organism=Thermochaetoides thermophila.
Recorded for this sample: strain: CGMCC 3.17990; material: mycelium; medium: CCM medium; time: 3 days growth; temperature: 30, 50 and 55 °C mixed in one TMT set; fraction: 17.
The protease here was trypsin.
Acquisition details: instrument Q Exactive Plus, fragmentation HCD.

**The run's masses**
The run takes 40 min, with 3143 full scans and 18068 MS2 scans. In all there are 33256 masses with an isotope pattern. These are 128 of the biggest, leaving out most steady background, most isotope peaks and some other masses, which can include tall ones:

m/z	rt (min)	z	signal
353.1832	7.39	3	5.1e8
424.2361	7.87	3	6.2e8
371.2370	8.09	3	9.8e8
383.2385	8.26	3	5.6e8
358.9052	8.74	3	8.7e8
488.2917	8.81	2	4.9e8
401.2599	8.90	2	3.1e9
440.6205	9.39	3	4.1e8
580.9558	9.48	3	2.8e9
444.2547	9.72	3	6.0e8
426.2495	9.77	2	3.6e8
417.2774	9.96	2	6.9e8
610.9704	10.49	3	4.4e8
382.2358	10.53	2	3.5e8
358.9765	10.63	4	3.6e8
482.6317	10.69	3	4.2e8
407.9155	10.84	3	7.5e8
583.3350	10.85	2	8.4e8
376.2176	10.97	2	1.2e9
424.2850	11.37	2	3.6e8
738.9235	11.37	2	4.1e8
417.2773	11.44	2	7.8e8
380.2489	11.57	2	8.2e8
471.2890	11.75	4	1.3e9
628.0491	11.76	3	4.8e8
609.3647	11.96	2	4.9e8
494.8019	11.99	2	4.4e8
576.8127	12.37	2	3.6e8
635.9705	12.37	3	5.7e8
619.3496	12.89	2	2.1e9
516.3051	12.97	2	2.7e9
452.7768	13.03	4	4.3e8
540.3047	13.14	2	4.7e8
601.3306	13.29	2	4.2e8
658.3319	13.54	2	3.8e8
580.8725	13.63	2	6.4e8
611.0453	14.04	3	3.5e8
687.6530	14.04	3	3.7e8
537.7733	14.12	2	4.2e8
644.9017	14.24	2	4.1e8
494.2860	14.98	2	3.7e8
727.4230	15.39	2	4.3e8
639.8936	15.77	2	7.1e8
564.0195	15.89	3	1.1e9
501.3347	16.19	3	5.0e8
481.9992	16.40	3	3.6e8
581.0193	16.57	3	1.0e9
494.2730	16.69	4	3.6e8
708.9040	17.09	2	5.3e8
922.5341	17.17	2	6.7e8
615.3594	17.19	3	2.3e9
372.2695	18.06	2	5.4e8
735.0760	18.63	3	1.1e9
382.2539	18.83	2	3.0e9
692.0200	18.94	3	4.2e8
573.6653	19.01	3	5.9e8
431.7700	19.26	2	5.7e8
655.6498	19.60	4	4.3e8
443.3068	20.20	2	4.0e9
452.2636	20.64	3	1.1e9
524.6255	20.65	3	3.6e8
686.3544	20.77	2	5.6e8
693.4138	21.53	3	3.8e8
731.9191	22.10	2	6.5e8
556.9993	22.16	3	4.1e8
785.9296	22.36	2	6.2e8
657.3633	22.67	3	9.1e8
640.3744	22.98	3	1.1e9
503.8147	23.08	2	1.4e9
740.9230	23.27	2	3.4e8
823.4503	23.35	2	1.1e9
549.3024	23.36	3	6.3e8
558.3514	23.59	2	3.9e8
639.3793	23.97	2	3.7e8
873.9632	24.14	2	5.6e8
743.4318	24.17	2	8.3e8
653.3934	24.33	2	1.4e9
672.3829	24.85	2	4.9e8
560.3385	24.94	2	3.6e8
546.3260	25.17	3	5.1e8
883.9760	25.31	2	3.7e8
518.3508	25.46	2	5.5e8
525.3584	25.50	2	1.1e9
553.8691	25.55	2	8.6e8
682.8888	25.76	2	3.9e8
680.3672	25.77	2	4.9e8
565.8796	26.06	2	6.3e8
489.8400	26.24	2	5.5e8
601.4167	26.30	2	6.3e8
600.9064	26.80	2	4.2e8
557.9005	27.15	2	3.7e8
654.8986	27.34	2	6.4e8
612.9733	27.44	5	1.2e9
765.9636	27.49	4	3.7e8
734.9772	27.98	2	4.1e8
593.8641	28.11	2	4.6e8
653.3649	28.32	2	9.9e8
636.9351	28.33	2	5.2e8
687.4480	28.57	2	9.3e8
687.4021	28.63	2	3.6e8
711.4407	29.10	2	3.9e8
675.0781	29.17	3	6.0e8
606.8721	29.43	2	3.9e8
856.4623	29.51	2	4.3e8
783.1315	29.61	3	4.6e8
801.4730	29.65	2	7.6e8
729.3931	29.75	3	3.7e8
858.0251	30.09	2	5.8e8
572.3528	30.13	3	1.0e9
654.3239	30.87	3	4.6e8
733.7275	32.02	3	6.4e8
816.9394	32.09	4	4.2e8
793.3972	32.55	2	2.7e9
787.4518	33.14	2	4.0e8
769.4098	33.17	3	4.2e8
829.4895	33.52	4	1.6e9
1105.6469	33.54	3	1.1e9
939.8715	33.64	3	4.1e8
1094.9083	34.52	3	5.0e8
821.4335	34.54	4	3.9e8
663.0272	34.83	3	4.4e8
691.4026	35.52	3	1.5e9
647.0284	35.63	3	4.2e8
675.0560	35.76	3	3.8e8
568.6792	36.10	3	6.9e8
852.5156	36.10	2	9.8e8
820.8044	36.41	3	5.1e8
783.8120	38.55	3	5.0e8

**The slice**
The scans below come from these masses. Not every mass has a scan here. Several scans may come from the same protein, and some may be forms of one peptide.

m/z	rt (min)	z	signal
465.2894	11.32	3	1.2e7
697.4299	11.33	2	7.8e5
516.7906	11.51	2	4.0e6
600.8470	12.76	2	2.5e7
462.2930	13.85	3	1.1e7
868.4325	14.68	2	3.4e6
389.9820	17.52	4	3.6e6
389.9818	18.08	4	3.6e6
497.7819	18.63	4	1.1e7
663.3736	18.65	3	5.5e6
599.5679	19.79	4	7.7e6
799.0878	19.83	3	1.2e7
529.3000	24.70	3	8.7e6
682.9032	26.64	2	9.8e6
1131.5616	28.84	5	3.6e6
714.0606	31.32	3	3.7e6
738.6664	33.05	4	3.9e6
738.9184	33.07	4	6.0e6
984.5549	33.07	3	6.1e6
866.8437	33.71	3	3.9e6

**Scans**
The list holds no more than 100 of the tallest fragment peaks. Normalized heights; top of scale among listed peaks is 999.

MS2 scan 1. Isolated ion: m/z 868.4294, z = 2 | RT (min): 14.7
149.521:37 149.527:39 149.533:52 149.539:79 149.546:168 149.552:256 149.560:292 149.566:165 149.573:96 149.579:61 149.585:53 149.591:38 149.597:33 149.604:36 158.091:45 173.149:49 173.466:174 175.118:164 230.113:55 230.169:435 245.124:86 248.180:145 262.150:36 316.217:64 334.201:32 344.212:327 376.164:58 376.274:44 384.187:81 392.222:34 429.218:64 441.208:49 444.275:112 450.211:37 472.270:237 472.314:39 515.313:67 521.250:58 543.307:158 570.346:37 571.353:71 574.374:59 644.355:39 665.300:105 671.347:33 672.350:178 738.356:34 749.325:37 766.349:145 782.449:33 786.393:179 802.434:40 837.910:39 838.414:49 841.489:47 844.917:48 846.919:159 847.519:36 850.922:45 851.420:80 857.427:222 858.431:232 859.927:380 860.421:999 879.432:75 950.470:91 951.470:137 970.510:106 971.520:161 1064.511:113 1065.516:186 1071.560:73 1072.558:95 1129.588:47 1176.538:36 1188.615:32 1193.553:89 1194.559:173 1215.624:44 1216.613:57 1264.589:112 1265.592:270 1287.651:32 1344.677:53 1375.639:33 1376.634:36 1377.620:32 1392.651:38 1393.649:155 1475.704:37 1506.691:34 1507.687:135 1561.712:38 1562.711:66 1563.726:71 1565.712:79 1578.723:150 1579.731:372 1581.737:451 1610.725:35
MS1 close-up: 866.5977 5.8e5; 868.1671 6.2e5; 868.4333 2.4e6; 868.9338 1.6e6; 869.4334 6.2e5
Putative IDs: {"[TMT6plex]-NQAENALTGSAGMSR": "99%"}
Identified fragments:
- y1, 175.118
- y2, 262.150
- y4, 450.211
- y5, 521.250
- y7, 665.300
- y8, 766.349
- y9, 879.432
- y10, 950.470
- y11, 1064.511
- y12, 1193.553
- y13, 1264.589
- y14, 1392.651
- b1, 344.212
- b2, 472.270
- b3, 543.307
- b4, 672.350
- b5, 786.393
- b6, 857.427
- b7, 970.510
- b8, 1071.560
- y1-NH3, 158.091
- y2-NH3, 245.124
- y3-NH3, 376.164
- y8-NH3, 749.325
- a1, 316.217
- a2, 444.275
- a3, 515.313
- a4, 644.355
- whole tag, 230.169
- b6 isotope, 858.431
- b8 isotope, 1072.558

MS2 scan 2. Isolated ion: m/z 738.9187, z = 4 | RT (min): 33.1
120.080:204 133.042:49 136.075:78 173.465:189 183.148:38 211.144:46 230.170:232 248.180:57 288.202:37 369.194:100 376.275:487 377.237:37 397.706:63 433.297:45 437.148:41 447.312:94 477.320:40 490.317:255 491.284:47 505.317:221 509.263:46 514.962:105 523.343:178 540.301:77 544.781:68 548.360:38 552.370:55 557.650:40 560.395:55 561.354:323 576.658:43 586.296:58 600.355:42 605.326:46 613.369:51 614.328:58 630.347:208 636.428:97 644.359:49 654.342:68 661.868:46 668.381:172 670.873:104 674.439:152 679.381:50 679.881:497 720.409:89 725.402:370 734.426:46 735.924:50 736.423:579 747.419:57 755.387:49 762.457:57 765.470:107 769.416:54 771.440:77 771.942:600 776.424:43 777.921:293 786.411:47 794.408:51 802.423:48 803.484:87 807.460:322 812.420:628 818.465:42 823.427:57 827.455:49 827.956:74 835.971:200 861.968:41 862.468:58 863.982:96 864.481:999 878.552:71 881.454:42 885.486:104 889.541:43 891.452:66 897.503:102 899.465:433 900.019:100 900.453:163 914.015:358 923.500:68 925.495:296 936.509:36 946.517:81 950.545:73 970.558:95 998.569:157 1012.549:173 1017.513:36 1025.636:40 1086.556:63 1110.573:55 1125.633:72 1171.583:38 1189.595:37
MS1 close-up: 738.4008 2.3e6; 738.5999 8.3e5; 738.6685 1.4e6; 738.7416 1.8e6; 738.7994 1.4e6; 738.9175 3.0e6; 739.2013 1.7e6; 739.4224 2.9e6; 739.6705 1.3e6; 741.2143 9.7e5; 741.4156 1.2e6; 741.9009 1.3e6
Putative IDs: {"[TMT6plex]-K[TMT6plex]GELEEDVLAAGGVIISSGYEK[TMT6plex] picked at isotope +1": "99%"}
Identified fragments:
- y1, 376.275
- y2, 505.317
- y3, 668.381
- y4, 725.402
- y6, 899.465
- y7, 1012.549
- y8, 1125.633
- b7++, 630.347
- b8++, 679.881
- b9++, 736.423
- b10++, 771.942
- b11++, 807.460
- b12++, 835.971
- b13++, 864.481
- b14++, 914.015
- b15++, 970.558
- y6-H2O, 881.454
- b8-H2O++, 670.873
- b12-NH3++, 827.455
- immonium Y, 136.075
- whole tag, 230.170
- b12-NH3++ isotope, 827.956

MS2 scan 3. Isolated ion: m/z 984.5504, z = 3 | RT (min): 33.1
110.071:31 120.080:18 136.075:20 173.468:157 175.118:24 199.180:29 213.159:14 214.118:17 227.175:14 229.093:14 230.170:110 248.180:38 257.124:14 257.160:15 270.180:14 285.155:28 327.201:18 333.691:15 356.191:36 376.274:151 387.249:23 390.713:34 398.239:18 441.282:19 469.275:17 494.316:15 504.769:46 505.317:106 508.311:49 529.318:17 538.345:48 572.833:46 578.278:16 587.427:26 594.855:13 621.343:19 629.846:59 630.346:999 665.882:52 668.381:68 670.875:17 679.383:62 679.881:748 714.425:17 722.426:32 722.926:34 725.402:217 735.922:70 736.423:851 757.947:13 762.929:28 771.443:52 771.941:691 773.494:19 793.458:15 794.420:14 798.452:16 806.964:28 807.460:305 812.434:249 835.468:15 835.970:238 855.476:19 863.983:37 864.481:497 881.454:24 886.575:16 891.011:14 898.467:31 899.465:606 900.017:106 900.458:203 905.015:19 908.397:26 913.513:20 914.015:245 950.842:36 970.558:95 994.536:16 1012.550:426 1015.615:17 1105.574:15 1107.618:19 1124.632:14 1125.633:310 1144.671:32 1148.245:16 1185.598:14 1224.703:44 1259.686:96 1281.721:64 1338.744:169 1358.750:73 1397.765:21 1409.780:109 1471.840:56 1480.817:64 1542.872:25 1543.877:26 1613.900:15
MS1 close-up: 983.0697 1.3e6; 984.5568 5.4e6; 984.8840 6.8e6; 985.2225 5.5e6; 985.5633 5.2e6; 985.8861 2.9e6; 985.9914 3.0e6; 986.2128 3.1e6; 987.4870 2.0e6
Putative IDs: {"[TMT6plex]-K[TMT6plex]GELEEDVLAAGGVIISSGYEK[TMT6plex]": "99%"}
Identified fragments:
- y1, 376.274
- y2, 505.317
- y3, 668.381
- y4, 725.402
- y5, 812.434
- y6, 899.465
- y7, 1012.550
- y8, 1125.633
- y9, 1224.703
- y10, 1281.721
- y11, 1338.744
- y12, 1409.780
- y13, 1480.817
- b1, 587.427
- b3, 773.494
- b3++, 387.249
- b4, 886.575
- b5, 1015.615
- b5++, 508.311
- b6++, 572.833
- b7, 1259.686
- b7++, 630.346
- b8, 1358.750
- b8++, 679.881
- b9, 1471.840
- b9++, 736.423
- b10, 1542.872
- b10++, 771.941
- b11, 1613.900
- b11++, 807.460
- b12++, 835.970
- b13++, 864.481
- b14++, 914.015
- b15++, 970.558
- y5-H2O, 794.420
- y6-H2O, 881.454
- y7-H2O, 994.536
- y8-H2O, 1107.618
- b7-H2O++, 621.343
- b8-H2O++, 670.875
- b10-H2O++, 762.929
- b11-H2O++, 798.452
- b13-H2O++, 855.476
- b14-H2O++, 905.015
- int II-CO, 199.180
- int VL, 213.159
- int GGV, 214.118
- int II, 227.175
- int AAGG, 257.124
- int GVI, 270.180
- int AGGV, 285.155
- int GGVI, 327.201
- immonium Y, 136.075
- whole tag, 230.170
- b10 isotope, 1543.877

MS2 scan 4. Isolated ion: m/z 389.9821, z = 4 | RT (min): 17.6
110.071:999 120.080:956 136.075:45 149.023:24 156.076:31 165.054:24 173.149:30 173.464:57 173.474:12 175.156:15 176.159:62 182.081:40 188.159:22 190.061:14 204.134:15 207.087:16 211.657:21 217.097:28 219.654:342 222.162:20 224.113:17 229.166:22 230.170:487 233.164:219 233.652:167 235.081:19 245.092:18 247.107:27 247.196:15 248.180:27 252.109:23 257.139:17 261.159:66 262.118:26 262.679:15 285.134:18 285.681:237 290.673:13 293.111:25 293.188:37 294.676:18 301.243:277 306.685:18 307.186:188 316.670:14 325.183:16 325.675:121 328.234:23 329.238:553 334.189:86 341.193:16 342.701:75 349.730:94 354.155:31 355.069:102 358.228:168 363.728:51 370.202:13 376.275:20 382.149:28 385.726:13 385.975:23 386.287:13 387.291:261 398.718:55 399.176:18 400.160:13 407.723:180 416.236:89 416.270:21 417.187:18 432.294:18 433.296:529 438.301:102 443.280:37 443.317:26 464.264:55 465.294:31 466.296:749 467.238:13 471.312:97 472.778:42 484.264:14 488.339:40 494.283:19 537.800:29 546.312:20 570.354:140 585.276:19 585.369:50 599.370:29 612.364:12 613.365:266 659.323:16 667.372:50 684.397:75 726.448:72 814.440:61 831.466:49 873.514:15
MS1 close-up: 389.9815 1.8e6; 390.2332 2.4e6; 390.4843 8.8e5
Putative IDs: {"[TMT6plex]-VHFIFNH[Carbamidomethyl]K[TMT6plex]": "90%"}
Identified fragments:
- y1, 376.275
- y2, 570.354
- y2++, 285.681
- y3, 684.397
- y3++, 342.701
- y4, 831.466
- y4++, 416.236
- y5++, 472.778
- y6++, 546.312
- b1, 329.238
- b2, 466.296
- b2++, 233.652
- b3, 613.365
- b3++, 307.186
- b4, 726.448
- b4++, 363.728
- b5, 873.514
- b6++, 494.283
- y3-NH3, 667.372
- y3-NH3++, 334.189
- y4-NH3, 814.440
- y4-NH3++, 407.723
- y5-NH3++, 464.264
- y6-NH3++, 537.800
- a1, 301.243
- a2, 438.301
- a3, 585.369
- parent-NH3++++, 385.726
- int FI-CO, 233.164
- int HF-CO, 257.139
- int FI, 261.159
- int FN, 262.118
- int HF, 285.134
- immonium H, 110.071
- immonium F, 120.080
- whole tag, 230.170
- parent-NH3++++ isotope, 385.975

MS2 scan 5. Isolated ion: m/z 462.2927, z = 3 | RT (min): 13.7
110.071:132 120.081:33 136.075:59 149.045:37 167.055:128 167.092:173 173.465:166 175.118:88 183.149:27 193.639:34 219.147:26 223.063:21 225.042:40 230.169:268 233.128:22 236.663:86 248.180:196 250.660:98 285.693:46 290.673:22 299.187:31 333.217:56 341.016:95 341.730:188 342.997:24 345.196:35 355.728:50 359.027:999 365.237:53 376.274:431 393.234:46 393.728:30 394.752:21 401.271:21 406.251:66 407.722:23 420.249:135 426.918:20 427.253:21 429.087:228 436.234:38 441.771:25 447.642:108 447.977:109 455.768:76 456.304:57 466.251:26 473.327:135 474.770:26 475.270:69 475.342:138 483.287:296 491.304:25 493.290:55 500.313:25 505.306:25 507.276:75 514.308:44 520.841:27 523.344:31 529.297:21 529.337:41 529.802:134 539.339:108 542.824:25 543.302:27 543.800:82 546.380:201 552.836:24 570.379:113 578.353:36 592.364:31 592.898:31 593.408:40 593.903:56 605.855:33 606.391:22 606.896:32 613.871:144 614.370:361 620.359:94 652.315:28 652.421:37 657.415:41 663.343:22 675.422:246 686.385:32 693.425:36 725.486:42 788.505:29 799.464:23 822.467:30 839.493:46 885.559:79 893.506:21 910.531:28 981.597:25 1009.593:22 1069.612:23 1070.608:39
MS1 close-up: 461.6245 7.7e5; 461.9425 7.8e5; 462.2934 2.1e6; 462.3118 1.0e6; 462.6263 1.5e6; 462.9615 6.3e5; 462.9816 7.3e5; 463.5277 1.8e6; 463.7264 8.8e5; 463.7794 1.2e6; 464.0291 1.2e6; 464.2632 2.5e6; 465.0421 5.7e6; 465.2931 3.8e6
Putative IDs: {"[TMT6plex]-RNPIEAVK[TMT6plex]": "99%"}
Identified fragments:
- y1, 376.274
- y2, 475.342
- y3, 546.380
- y4, 675.422
- y5, 788.505
- y6, 885.559
- b1++, 193.639
- b2, 500.313
- b2++, 250.660
- b3++, 299.187
- b4++, 355.728
- b5, 839.493
- b5++, 420.249
- b6, 910.531
- b6++, 455.768
- b7, 1009.593
- b7++, 505.306
- y4-H2O, 657.415
- y7-H2O, 981.597
- b2-NH3, 483.287
- b3-NH3++, 290.673
- b4-NH3, 693.425
- b5-NH3, 822.467
- b6-NH3, 893.506
- whole tag, 230.169

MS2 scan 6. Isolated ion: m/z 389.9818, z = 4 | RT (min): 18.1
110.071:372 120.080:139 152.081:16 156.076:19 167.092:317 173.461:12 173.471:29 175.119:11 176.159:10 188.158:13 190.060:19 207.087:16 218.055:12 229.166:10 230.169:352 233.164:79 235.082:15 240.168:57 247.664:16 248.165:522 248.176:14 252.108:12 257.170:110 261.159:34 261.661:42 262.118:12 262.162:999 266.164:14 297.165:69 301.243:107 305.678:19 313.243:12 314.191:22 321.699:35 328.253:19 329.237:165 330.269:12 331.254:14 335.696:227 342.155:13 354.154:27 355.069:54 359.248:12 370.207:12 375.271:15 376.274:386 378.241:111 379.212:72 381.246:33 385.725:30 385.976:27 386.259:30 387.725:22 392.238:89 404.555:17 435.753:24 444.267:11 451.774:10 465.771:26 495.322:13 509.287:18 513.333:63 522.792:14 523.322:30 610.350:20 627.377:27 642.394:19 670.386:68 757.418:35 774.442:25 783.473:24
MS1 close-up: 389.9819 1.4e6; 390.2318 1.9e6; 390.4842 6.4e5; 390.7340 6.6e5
Putative IDs: {"[TMT6plex]-VH[Carbamidomethyl]FIFNHK[TMT6plex]": "75%", "anything else": "25%"}
Identified fragments:
- y1, 376.274
- y2, 513.333
- y2++, 257.170
- y3, 627.377
- y3++, 314.191
- y4, 774.442
- y4++, 387.725
- y5++, 444.267
- b1, 329.237
- b2, 523.322
- b2++, 262.162
- b3, 670.386
- b3++, 335.696
- b4, 783.473
- b4++, 392.238
- b5++, 465.771
- b6++, 522.792
- y1-NH3, 359.248
- y3-NH3, 610.350
- y3-NH3++, 305.678
- y4-NH3, 757.418
- y4-NH3++, 379.212
- y5-NH3++, 435.753
- y6-NH3++, 509.287
- a1, 301.243
- a2, 495.322
- a3, 642.394
- parent-NH3++++, 385.725
- int FI-CO, 233.164
- int NH, 252.108
- int FI, 261.159
- int FN, 262.118
- int H[Carbamidomethyl]F, 342.155
- immonium H, 110.071
- immonium F, 120.080
- whole tag, 230.169
- parent-NH3++++ isotope, 385.976

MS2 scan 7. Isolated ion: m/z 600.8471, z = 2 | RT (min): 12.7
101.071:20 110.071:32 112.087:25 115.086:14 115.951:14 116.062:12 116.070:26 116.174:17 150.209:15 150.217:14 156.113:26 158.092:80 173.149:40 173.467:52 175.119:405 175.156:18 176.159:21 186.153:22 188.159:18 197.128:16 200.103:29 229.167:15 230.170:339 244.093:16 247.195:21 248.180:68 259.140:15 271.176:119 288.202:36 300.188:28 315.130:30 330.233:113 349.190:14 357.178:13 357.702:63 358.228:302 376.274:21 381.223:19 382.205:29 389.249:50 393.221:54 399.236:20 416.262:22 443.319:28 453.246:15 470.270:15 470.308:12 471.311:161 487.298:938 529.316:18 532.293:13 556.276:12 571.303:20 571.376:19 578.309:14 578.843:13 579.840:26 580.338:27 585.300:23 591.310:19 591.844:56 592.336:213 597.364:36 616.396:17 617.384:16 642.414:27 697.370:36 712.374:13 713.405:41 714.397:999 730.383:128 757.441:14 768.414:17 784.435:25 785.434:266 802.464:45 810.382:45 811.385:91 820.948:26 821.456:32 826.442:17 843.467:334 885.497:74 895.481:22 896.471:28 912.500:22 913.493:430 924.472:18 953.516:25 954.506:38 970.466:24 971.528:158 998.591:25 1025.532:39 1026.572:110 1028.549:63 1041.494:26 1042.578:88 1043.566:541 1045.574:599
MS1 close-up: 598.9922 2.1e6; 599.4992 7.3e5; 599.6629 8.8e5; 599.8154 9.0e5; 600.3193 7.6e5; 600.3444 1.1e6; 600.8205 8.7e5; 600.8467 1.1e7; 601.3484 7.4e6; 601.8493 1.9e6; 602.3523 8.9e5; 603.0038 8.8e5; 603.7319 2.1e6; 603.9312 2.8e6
Putative IDs: {"[TMT6plex]-QLQDAQIR": "99%"}
Identified fragments:
- y1, 175.119
- y2, 288.202
- y3, 416.262
- y4, 487.298
- y6, 730.383
- y7, 843.467
- b1, 358.228
- b2, 471.311
- b4, 714.397
- b5, 785.434
- b6, 913.493
- b7, 1026.572
- y1-NH3, 158.092
- y2-NH3, 271.176
- y3-NH3, 399.236
- y4-NH3, 470.270
- y5-NH3, 585.300
- y6-H2O, 712.374
- y6-NH3++, 357.178
- y7-NH3, 826.442
- b4-NH3, 697.370
- b5-NH3, 768.414
- b6-H2O, 895.481
- b6-NH3, 896.471
- a1, 330.233
- a2, 443.319
- a3, 571.376
- a5, 757.441
- a6, 885.497
- parent-H2O++, 591.844
- parent-NH3++, 592.336
- int AQ, 200.103
- int QD, 244.093
- int QDA, 315.130
- immonium Q, 101.071
- immonium R-NH3, 112.087
- whole tag, 230.170

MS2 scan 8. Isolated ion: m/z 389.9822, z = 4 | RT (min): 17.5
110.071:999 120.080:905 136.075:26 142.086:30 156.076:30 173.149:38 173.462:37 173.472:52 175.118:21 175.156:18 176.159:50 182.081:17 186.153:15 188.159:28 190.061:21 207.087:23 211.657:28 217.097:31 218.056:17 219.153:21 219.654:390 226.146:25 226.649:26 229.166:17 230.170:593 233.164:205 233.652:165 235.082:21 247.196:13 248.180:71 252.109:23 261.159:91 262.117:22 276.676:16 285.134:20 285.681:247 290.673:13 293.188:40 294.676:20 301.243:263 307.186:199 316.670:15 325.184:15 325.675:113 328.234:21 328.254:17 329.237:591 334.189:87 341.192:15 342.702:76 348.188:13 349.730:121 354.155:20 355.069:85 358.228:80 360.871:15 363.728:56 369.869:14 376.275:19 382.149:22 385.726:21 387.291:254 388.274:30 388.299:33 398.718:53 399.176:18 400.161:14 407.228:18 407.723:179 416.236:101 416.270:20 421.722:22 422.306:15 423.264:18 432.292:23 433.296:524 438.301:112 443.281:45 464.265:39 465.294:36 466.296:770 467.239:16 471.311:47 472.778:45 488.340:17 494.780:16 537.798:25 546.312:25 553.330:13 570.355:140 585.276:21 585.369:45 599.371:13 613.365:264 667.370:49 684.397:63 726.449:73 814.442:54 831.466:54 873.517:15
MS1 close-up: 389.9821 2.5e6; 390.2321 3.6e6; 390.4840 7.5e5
Same precursor as scan 4 and at about the same time. Shared peaks include scan 4's y2, y2++, y3, y3++, y4, y4++, y5++ and y6++.
Putative IDs: {"[TMT6plex]-VHFIFNH[Carbamidomethyl]K[TMT6plex]": "90%"}
Identified fragments:
- y1, 376.275
- y2, 570.355
- y2++, 285.681
- y3, 684.397
- y3++, 342.702
- y4, 831.466
- y4++, 416.236
- y5++, 472.778
- y6++, 546.312
- b1, 329.237
- b2, 466.296
- b2++, 233.652
- b3, 613.365
- b3++, 307.186
- b4, 726.449
- b4++, 363.728
- b5, 873.517
- y2-NH3, 553.330
- y3-NH3, 667.370
- y3-NH3++, 334.189
- y4-NH3, 814.442
- y4-NH3++, 407.723
- y5-NH3++, 464.265
- y6-NH3++, 537.798
- a1, 301.243
- a2, 438.301
- a3, 585.369
- parent-NH3++++, 385.726
- int FI-CO, 233.164
- int FI, 261.159
- int FN, 262.117
- int HF, 285.134
- immonium H, 110.071
- immonium F, 120.080
- whole tag, 230.170

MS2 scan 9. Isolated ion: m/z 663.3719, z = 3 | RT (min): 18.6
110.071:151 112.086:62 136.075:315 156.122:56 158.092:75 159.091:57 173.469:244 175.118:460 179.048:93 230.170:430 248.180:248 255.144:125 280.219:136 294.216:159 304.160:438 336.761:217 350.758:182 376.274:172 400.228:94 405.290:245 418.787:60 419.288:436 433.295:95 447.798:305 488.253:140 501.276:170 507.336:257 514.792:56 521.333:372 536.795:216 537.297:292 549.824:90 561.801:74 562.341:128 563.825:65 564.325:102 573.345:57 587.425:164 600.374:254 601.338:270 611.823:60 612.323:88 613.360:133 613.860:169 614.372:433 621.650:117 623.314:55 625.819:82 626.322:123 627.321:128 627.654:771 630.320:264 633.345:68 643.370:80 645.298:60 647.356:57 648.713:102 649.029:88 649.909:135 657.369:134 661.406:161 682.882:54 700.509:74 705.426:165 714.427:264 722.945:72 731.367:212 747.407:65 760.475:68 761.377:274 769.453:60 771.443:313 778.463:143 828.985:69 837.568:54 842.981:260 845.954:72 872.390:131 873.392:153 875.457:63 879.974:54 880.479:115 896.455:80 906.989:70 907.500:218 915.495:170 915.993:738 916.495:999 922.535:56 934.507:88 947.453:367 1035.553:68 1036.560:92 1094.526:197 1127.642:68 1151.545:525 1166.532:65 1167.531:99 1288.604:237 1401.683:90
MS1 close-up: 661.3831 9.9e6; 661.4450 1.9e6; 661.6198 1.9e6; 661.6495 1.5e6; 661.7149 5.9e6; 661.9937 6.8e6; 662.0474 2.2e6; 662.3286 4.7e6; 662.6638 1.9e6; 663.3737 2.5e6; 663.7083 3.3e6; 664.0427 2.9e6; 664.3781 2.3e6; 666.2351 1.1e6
Putative IDs: {"[TMT6plex]-K[TMT6plex]IHGFWVTQEER": "99%"}
Identified fragments:
- y1, 175.118
- y2, 304.160
- y6, 761.377
- y7, 947.453
- y8, 1094.526
- y9, 1151.545
- y10, 1288.604
- y11, 1401.683
- b1, 587.425
- b1++, 294.216
- b2, 700.509
- b2++, 350.758
- b3, 837.568
- b3++, 419.288
- b4++, 447.798
- b5++, 521.333
- b6++, 614.372
- b8++, 714.427
- b9++, 778.463
- b10++, 842.981
- b11++, 907.500
- y1-NH3, 158.092
- b8-H2O++, 705.426
- b9-H2O++, 769.453
- parent-H2O+++, 657.369
- immonium H, 110.071
- immonium R-NH3, 112.086
- immonium W, 159.091
- whole tag, 230.170

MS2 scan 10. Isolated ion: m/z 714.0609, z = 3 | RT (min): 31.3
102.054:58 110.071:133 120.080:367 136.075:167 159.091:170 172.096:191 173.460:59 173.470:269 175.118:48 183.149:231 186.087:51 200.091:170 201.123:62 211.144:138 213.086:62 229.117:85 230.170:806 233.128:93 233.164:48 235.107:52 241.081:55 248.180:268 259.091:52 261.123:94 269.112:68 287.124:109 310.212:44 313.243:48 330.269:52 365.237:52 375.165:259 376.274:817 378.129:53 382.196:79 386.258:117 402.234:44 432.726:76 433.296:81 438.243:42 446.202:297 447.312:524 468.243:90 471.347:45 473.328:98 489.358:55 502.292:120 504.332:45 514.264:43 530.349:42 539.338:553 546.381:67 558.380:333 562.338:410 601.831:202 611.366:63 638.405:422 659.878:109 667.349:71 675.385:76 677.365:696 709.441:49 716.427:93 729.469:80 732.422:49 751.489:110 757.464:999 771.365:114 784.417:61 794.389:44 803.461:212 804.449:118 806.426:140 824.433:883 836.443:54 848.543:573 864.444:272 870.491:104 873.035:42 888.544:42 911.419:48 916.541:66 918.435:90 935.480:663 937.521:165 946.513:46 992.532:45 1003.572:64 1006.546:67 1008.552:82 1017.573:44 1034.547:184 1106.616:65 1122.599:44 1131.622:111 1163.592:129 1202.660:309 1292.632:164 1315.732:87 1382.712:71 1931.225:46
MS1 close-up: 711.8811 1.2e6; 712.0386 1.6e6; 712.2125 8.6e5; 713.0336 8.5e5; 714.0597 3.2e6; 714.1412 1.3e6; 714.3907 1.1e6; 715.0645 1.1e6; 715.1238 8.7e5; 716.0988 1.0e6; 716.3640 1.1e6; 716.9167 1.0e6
Putative IDs: {"[TMT6plex]-YVGEWAVEEPIVYK[TMT6plex]": "99%"}
Identified fragments:
- y1, 376.274
- y2, 539.338
- y3, 638.405
- y4, 751.489
- y5, 848.543
- y7, 1106.616
- b5, 864.444
- b6, 935.480
- b7, 1034.547
- b8, 1163.592
- b9, 1292.632
- a1, 365.237
- a5, 836.443
- a7, 1006.546
- int PIV, 310.212
- immonium E, 102.054
- immonium Y, 136.075
- immonium W, 159.091
- whole tag, 230.170

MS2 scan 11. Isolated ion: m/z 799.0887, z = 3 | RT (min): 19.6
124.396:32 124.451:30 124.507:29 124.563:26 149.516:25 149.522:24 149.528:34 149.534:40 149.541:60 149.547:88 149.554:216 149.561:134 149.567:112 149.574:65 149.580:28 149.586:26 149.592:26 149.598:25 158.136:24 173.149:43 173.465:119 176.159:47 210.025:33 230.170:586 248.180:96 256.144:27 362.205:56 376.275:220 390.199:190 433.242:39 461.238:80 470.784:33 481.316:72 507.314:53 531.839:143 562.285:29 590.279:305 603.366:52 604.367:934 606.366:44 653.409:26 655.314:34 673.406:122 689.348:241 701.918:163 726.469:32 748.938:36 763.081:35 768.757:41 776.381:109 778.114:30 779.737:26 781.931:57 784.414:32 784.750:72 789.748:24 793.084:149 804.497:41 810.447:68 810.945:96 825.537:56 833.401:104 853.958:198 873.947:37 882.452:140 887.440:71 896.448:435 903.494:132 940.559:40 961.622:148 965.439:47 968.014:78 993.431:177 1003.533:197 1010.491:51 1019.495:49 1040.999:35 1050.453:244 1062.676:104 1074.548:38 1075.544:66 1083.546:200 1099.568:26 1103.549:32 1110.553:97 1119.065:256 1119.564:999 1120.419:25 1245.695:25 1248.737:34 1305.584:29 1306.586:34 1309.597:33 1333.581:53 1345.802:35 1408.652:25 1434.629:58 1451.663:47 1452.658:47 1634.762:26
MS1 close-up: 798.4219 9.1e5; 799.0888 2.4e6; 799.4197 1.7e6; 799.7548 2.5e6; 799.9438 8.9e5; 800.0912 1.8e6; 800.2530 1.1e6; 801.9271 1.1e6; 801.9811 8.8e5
Putative IDs: {"[TMT6plex]-C[Carbamidomethyl]AEVSGC[Carbamidomethyl]GPWTK[TMT6plex]PMK[TMT6plex]": "99%"}
Identified fragments:
- y1, 376.275
- y2, 507.314
- y3, 604.367
- y4, 961.622
- y4++, 481.316
- y5, 1062.676
- y5++, 531.839
- y7, 1345.802
- y7++, 673.406
- y8++, 701.918
- y9++, 781.931
- y10++, 810.447
- y11++, 853.958
- y12++, 903.494
- y13++, 968.014
- y14++, 1003.533
- b1, 390.199
- b2, 461.238
- b3, 590.279
- b4, 689.348
- b5, 776.381
- b6, 833.401
- b7, 993.431
- b8, 1050.453
- b10, 1333.581
- b11, 1434.629
- b12++, 896.448
- b14++, 1010.491
- b12-H2O++, 887.440
- a1, 362.205
- a2, 433.242
- a3, 562.285
- a7, 965.439
- a10, 1305.584
- parent-H2O+++, 793.084
- whole tag, 230.170
- y10++ isotope, 810.945
- a10 isotope, 1306.586

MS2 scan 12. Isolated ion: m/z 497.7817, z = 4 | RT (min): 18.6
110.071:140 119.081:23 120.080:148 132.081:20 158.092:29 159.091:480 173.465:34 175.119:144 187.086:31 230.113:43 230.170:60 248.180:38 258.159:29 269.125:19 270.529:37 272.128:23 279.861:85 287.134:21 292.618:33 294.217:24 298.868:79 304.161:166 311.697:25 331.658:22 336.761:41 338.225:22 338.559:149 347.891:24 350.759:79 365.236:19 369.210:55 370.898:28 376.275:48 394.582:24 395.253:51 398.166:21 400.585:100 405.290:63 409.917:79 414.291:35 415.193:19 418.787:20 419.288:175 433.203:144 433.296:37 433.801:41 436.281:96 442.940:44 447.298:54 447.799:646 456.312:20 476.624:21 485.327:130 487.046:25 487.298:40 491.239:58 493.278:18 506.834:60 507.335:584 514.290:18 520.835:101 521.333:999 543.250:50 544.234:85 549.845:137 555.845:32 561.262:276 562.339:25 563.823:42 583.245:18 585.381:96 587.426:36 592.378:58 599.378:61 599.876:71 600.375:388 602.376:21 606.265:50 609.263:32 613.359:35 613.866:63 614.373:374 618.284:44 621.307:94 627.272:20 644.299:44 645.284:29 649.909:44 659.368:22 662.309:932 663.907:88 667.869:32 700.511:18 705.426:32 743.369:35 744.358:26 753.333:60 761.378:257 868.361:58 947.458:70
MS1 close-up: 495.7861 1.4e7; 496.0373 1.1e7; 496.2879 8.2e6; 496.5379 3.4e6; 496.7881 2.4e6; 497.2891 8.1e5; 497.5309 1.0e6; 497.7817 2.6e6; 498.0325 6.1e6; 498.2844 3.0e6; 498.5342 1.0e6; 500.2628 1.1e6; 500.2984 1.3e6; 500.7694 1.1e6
The same neutral mass as scan 9, in a different charge state and at about the same time. The peaks in common include that scan's b3++, b4++, b5++, b6++, y1, y2, y6 and y7.
Putative IDs: {"[TMT6plex]-K[TMT6plex]IHGFWVTQEER": "99%"}
Identified fragments:
- y1, 175.119
- y2, 304.161
- y3, 433.203
- y4, 561.262
- y5, 662.309
- y5++, 331.658
- y6, 761.378
- y7, 947.458
- b1, 587.426
- b1++, 294.217
- b2, 700.511
- b2++, 350.759
- b3++, 419.288
- b3+++, 279.861
- b4++, 447.799
- b4+++, 298.868
- b5++, 521.333
- b5+++, 347.891
- b6++, 614.373
- b6+++, 409.917
- b7++, 663.907
- b7+++, 442.940
- b8+++, 476.624
- y1-NH3, 158.092
- y2-NH3, 287.134
- y3-H2O, 415.193
- y4-H2O, 543.250
- y4-NH3, 544.234
- y4-H2O++, 272.128
- y5-H2O, 644.299
- y5-NH3, 645.284
- y6-H2O, 743.369
- y6-NH3, 744.358
- b8-H2O++, 705.426
- parent-H2O++++, 493.278
- int TQ, 230.113
- immonium H, 110.071
- immonium F, 120.080
- immonium W, 159.091
- whole tag, 230.170

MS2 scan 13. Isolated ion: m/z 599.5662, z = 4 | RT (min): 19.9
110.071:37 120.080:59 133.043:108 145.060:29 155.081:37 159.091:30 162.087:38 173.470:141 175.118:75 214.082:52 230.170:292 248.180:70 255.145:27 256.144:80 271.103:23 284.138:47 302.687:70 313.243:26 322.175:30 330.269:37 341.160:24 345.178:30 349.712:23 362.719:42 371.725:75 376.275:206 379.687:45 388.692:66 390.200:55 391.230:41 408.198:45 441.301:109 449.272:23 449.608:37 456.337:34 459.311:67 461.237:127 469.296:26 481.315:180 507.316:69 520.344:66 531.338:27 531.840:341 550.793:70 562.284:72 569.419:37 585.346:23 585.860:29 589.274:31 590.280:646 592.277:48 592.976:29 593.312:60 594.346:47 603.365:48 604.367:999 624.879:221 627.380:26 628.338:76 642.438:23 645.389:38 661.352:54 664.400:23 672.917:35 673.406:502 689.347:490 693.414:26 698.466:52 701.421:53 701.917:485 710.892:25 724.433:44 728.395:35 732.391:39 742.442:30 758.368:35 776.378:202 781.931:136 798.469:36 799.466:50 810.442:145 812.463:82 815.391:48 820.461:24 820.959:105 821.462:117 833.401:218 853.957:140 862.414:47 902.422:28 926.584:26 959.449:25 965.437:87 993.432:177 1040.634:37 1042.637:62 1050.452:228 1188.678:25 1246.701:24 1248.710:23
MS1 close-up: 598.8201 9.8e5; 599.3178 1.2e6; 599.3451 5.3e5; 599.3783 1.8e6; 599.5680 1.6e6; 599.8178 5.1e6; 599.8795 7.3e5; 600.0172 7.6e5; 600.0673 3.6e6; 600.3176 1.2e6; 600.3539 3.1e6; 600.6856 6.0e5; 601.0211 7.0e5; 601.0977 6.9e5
The same neutral mass as scan 11, in a different charge state and at about the same time. Recurring here: that scan's y3, y4++, y5++, y7++, y8++, y9++, y10++ and y11++.
Putative IDs: {"[TMT6plex]-C[Carbamidomethyl]AEVSGC[Carbamidomethyl]GPWTK[TMT6plex]PMK[TMT6plex]": "99%"}
Identified fragments:
- y1, 376.275
- y2, 507.316
- y3, 604.367
- y3++, 302.687
- y4++, 481.315
- y5++, 531.840
- y6++, 624.879
- y7++, 673.406
- y7+++, 449.272
- y8++, 701.917
- y9++, 781.931
- y10++, 810.442
- y11++, 853.957
- b1, 390.200
- b2, 461.237
- b3, 590.280
- b4, 689.347
- b5, 776.378
- b6, 833.401
- b7, 993.432
- b8, 1050.452
- y7-H2O++, 664.400
- b5-H2O, 758.368
- b6-H2O, 815.391
- a3, 562.284
- a4, 661.352
- a7, 965.437
- int SG, 145.060
- int GP, 155.081
- int PW-CO, 256.144
- int PW, 284.138
- int GPW, 341.160
- int TK[TMT6plex]-H2O, 441.301
- int TK[TMT6plex], 459.311
- int WTK[TMT6plex]-H2O, 627.380
- int WTK[TMT6plex], 645.389
- int PWTK[TMT6plex], 742.442
- immonium C(cam), 133.043
- immonium W, 159.091
- whole tag, 230.170
- y7+++ isotope, 449.608

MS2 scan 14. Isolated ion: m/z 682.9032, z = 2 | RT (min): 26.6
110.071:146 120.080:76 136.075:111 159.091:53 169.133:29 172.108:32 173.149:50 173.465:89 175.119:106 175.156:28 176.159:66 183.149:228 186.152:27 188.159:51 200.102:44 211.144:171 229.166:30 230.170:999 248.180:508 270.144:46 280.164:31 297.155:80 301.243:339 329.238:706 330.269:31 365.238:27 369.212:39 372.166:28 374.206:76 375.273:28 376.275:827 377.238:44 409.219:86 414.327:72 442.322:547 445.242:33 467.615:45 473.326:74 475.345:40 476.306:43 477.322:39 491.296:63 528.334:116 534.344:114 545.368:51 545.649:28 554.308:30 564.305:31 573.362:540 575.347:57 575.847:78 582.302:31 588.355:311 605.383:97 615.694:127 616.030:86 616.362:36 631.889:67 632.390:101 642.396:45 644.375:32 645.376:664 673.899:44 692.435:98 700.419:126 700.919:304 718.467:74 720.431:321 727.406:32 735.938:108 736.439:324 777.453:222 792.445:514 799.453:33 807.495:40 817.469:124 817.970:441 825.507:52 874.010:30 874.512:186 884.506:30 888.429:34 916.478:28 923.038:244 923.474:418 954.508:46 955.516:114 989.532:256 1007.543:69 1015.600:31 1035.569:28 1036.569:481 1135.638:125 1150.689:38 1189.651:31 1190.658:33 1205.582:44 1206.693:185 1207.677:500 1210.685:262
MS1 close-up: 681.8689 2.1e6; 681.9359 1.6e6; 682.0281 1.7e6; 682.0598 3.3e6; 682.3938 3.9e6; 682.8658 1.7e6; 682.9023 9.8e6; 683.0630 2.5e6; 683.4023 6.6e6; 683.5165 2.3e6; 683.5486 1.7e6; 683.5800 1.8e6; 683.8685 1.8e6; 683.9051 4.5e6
Putative IDs: {"[TMT6plex]-VIMFGPDK[TMT6plex]": "99%"}
Identified fragments:
- y1, 376.275
- y3, 588.355
- y4, 645.376
- y5, 792.445
- y7, 1036.569
- b1, 329.238
- b2, 442.322
- b3, 573.362
- b4, 720.431
- b5, 777.453
- b6, 874.512
- b7, 989.532
- a1, 301.243
- a2, 414.327
- a3, 545.368
- a4, 692.435
- parent-H2O++, 673.899
- immonium F, 120.080
- whole tag, 230.170

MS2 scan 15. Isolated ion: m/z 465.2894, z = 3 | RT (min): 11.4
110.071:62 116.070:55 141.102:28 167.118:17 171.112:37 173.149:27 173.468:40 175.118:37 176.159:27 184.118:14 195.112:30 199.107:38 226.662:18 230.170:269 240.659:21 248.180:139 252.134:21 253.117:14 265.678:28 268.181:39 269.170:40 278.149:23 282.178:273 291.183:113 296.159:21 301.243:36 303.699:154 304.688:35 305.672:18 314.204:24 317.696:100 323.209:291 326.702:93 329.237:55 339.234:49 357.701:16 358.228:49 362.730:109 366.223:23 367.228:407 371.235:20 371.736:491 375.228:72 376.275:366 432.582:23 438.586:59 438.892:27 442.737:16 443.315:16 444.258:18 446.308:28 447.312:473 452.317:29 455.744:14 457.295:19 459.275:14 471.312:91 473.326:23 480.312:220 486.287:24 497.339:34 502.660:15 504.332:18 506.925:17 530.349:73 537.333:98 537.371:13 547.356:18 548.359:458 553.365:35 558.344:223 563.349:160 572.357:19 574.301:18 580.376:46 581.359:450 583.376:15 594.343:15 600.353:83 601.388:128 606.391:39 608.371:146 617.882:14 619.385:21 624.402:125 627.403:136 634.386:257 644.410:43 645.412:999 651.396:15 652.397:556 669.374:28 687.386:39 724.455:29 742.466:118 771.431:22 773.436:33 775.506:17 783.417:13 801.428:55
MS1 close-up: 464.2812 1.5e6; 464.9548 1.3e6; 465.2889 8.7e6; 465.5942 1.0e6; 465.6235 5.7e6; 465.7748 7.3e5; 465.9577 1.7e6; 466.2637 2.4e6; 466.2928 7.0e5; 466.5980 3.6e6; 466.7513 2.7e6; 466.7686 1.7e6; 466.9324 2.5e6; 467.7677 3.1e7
Putative IDs: {"[TMT6plex]-HLTAPPTAK[TMT6plex]": "99%"}
Identified fragments:
- y1, 376.275
- y2, 447.312
- y3, 548.359
- y4, 645.412
- y4++, 323.209
- y5, 742.466
- y5++, 371.736
- b1, 367.228
- b1++, 184.118
- b2, 480.312
- b2++, 240.659
- b3, 581.359
- b3++, 291.183
- b4, 652.397
- b4++, 326.702
- b5++, 375.228
- y3-H2O, 530.349
- y3-H2O++, 265.678
- y4-H2O, 627.403
- y4-H2O++, 314.204
- y5-H2O, 724.455
- y5-H2O++, 362.730
- b3-H2O, 563.349
- b3-H2O++, 282.178
- b4-H2O, 634.386
- b4-H2O++, 317.696
- b5-H2O++, 366.223
- a1, 339.234
- a2, 452.317
- a3, 553.365
- a4, 624.402
- int PP-CO, 167.118
- int PT-CO, 171.112
- int PP, 195.112
- int PT, 199.107
- int PPT-H2O, 278.149
- int PPT, 296.159
- immonium H, 110.071
- whole tag, 230.170

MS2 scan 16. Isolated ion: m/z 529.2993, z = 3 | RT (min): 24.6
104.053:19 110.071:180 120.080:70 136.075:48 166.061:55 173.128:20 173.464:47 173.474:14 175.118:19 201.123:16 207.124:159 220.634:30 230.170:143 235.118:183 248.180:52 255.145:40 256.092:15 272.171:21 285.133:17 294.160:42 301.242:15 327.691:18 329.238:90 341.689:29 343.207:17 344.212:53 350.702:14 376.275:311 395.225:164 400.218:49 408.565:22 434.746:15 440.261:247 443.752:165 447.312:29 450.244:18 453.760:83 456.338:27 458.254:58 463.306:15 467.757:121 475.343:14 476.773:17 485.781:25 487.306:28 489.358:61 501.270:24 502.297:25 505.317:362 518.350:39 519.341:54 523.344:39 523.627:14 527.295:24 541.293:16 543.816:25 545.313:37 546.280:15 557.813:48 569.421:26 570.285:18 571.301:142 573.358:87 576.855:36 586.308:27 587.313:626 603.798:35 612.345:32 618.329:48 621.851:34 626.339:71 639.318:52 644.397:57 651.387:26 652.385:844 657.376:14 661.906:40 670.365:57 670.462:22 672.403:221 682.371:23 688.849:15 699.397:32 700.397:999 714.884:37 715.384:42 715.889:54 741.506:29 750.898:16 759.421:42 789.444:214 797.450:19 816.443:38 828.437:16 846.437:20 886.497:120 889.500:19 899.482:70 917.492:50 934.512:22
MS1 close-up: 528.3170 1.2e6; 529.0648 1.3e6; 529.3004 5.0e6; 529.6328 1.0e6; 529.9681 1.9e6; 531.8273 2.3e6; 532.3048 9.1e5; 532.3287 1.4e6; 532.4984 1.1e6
Putative IDs: {"[TMT6plex]-NWGLPHFEK[TMT6plex]": "99%"}
Identified fragments:
- y1, 376.275
- y2, 505.317
- y3, 652.385
- y4, 789.444
- y4++, 395.225
- y5, 886.497
- y5++, 443.752
- b1, 344.212
- b3, 587.313
- b4, 700.397
- b5, 797.450
- b6, 934.512
- b6++, 467.757
- b7++, 541.293
- y2-H2O, 487.306
- y5-H2O++, 434.746
- b3-NH3, 570.285
- a2, 502.297
- a4, 672.403
- parent-NH3+++, 523.627
- int PH-CO, 207.124
- int PH, 235.118
- int HF, 285.133
- immonium H, 110.071
- immonium F, 120.080
- whole tag, 230.170

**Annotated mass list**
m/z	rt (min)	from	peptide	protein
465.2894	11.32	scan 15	[TMT6plex]-HLTAPPTAK[TMT6plex]	Calnexin-like protein (G0SBH4)
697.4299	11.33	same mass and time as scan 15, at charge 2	[TMT6plex]-HLTAPPTAK[TMT6plex]	Calnexin-like protein (G0SBH4)
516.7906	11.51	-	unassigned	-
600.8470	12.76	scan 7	[TMT6plex]-QLQDAQIR	Spermatogenesis-associated protein 20-like TRX domain-containing protein (G0S0R5)
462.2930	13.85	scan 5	[TMT6plex]-RNPIEAVK[TMT6plex]	Calnexin-like protein (G0SBH4)
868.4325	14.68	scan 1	[TMT6plex]-NQAENALTGSAGMSR	Methyltransferase type 11 domain-containing protein (G0S016)
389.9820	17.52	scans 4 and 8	[TMT6plex]-VHFIFNH[Carbamidomethyl]K[TMT6plex]	Calnexin-like protein (G0SBH4)
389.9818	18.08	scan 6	[TMT6plex]-VH[Carbamidomethyl]FIFNHK[TMT6plex] (uncertain)	Calnexin-like protein (G0SBH4), if the peptide is right
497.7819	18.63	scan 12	[TMT6plex]-K[TMT6plex]IHGFWVTQEER	Spermatogenesis-associated protein 20-like TRX domain-containing protein (G0S0R5)
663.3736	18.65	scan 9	[TMT6plex]-K[TMT6plex]IHGFWVTQEER	Spermatogenesis-associated protein 20-like TRX domain-containing protein (G0S0R5)
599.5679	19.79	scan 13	[TMT6plex]-C[Carbamidomethyl]AEVSGC[Carbamidomethyl]GPWTK[TMT6plex]PMK[TMT6plex]	Calnexin-like protein (G0SBH4)
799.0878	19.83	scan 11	[TMT6plex]-C[Carbamidomethyl]AEVSGC[Carbamidomethyl]GPWTK[TMT6plex]PMK[TMT6plex]	Calnexin-like protein (G0SBH4)
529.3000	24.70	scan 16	[TMT6plex]-NWGLPHFEK[TMT6plex]	Spermatogenesis-associated protein 20-like TRX domain-containing protein (G0S0R5)
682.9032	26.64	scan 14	[TMT6plex]-VIMFGPDK[TMT6plex]	Calnexin-like protein (G0SBH4)
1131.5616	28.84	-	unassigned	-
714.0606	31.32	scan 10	[TMT6plex]-YVGEWAVEEPIVYK[TMT6plex]	Calnexin-like protein (G0SBH4)
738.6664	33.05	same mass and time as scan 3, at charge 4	[TMT6plex]-K[TMT6plex]GELEEDVLAAGGVIISSGYEK[TMT6plex]	Methyltransferase type 11 domain-containing protein (G0S016)
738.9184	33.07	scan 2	[TMT6plex]-K[TMT6plex]GELEEDVLAAGGVIISSGYEK[TMT6plex] picked at isotope +1	Methyltransferase type 11 domain-containing protein (G0S016)
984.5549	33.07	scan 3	[TMT6plex]-K[TMT6plex]GELEEDVLAAGGVIISSGYEK[TMT6plex]	Methyltransferase type 11 domain-containing protein (G0S016)
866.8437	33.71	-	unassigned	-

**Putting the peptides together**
- Scans 1, 2 and 3: 2 peptides of Methyltransferase type 11 domain-containing protein (CTHT_0008400, G0S016, Chaetomium thermophilum). These scans cover residues 245-259 and 293-314 of its 330 residues.
- Scans 4, 5, 8, 10, 11, 13, 14 and 15: 6 peptides of Calnexin-like protein (CTHT_0053590, G0SBH4, Chaetomium thermophilum). These scans cover residues 92-105, 179-186, 193-200, 211-219, 349-363 and 495-502 of its 575 residues. Scan 6 may belong here too.
- Scans 7, 9, 12 and 16: 3 peptides of Spermatogenesis-associated protein 20-like TRX domain-containing protein (CTHT_0010970, G0S0R5, Chaetomium thermophilum). These scans cover residues 194-205, 336-344 and 623-630 of its 785 residues.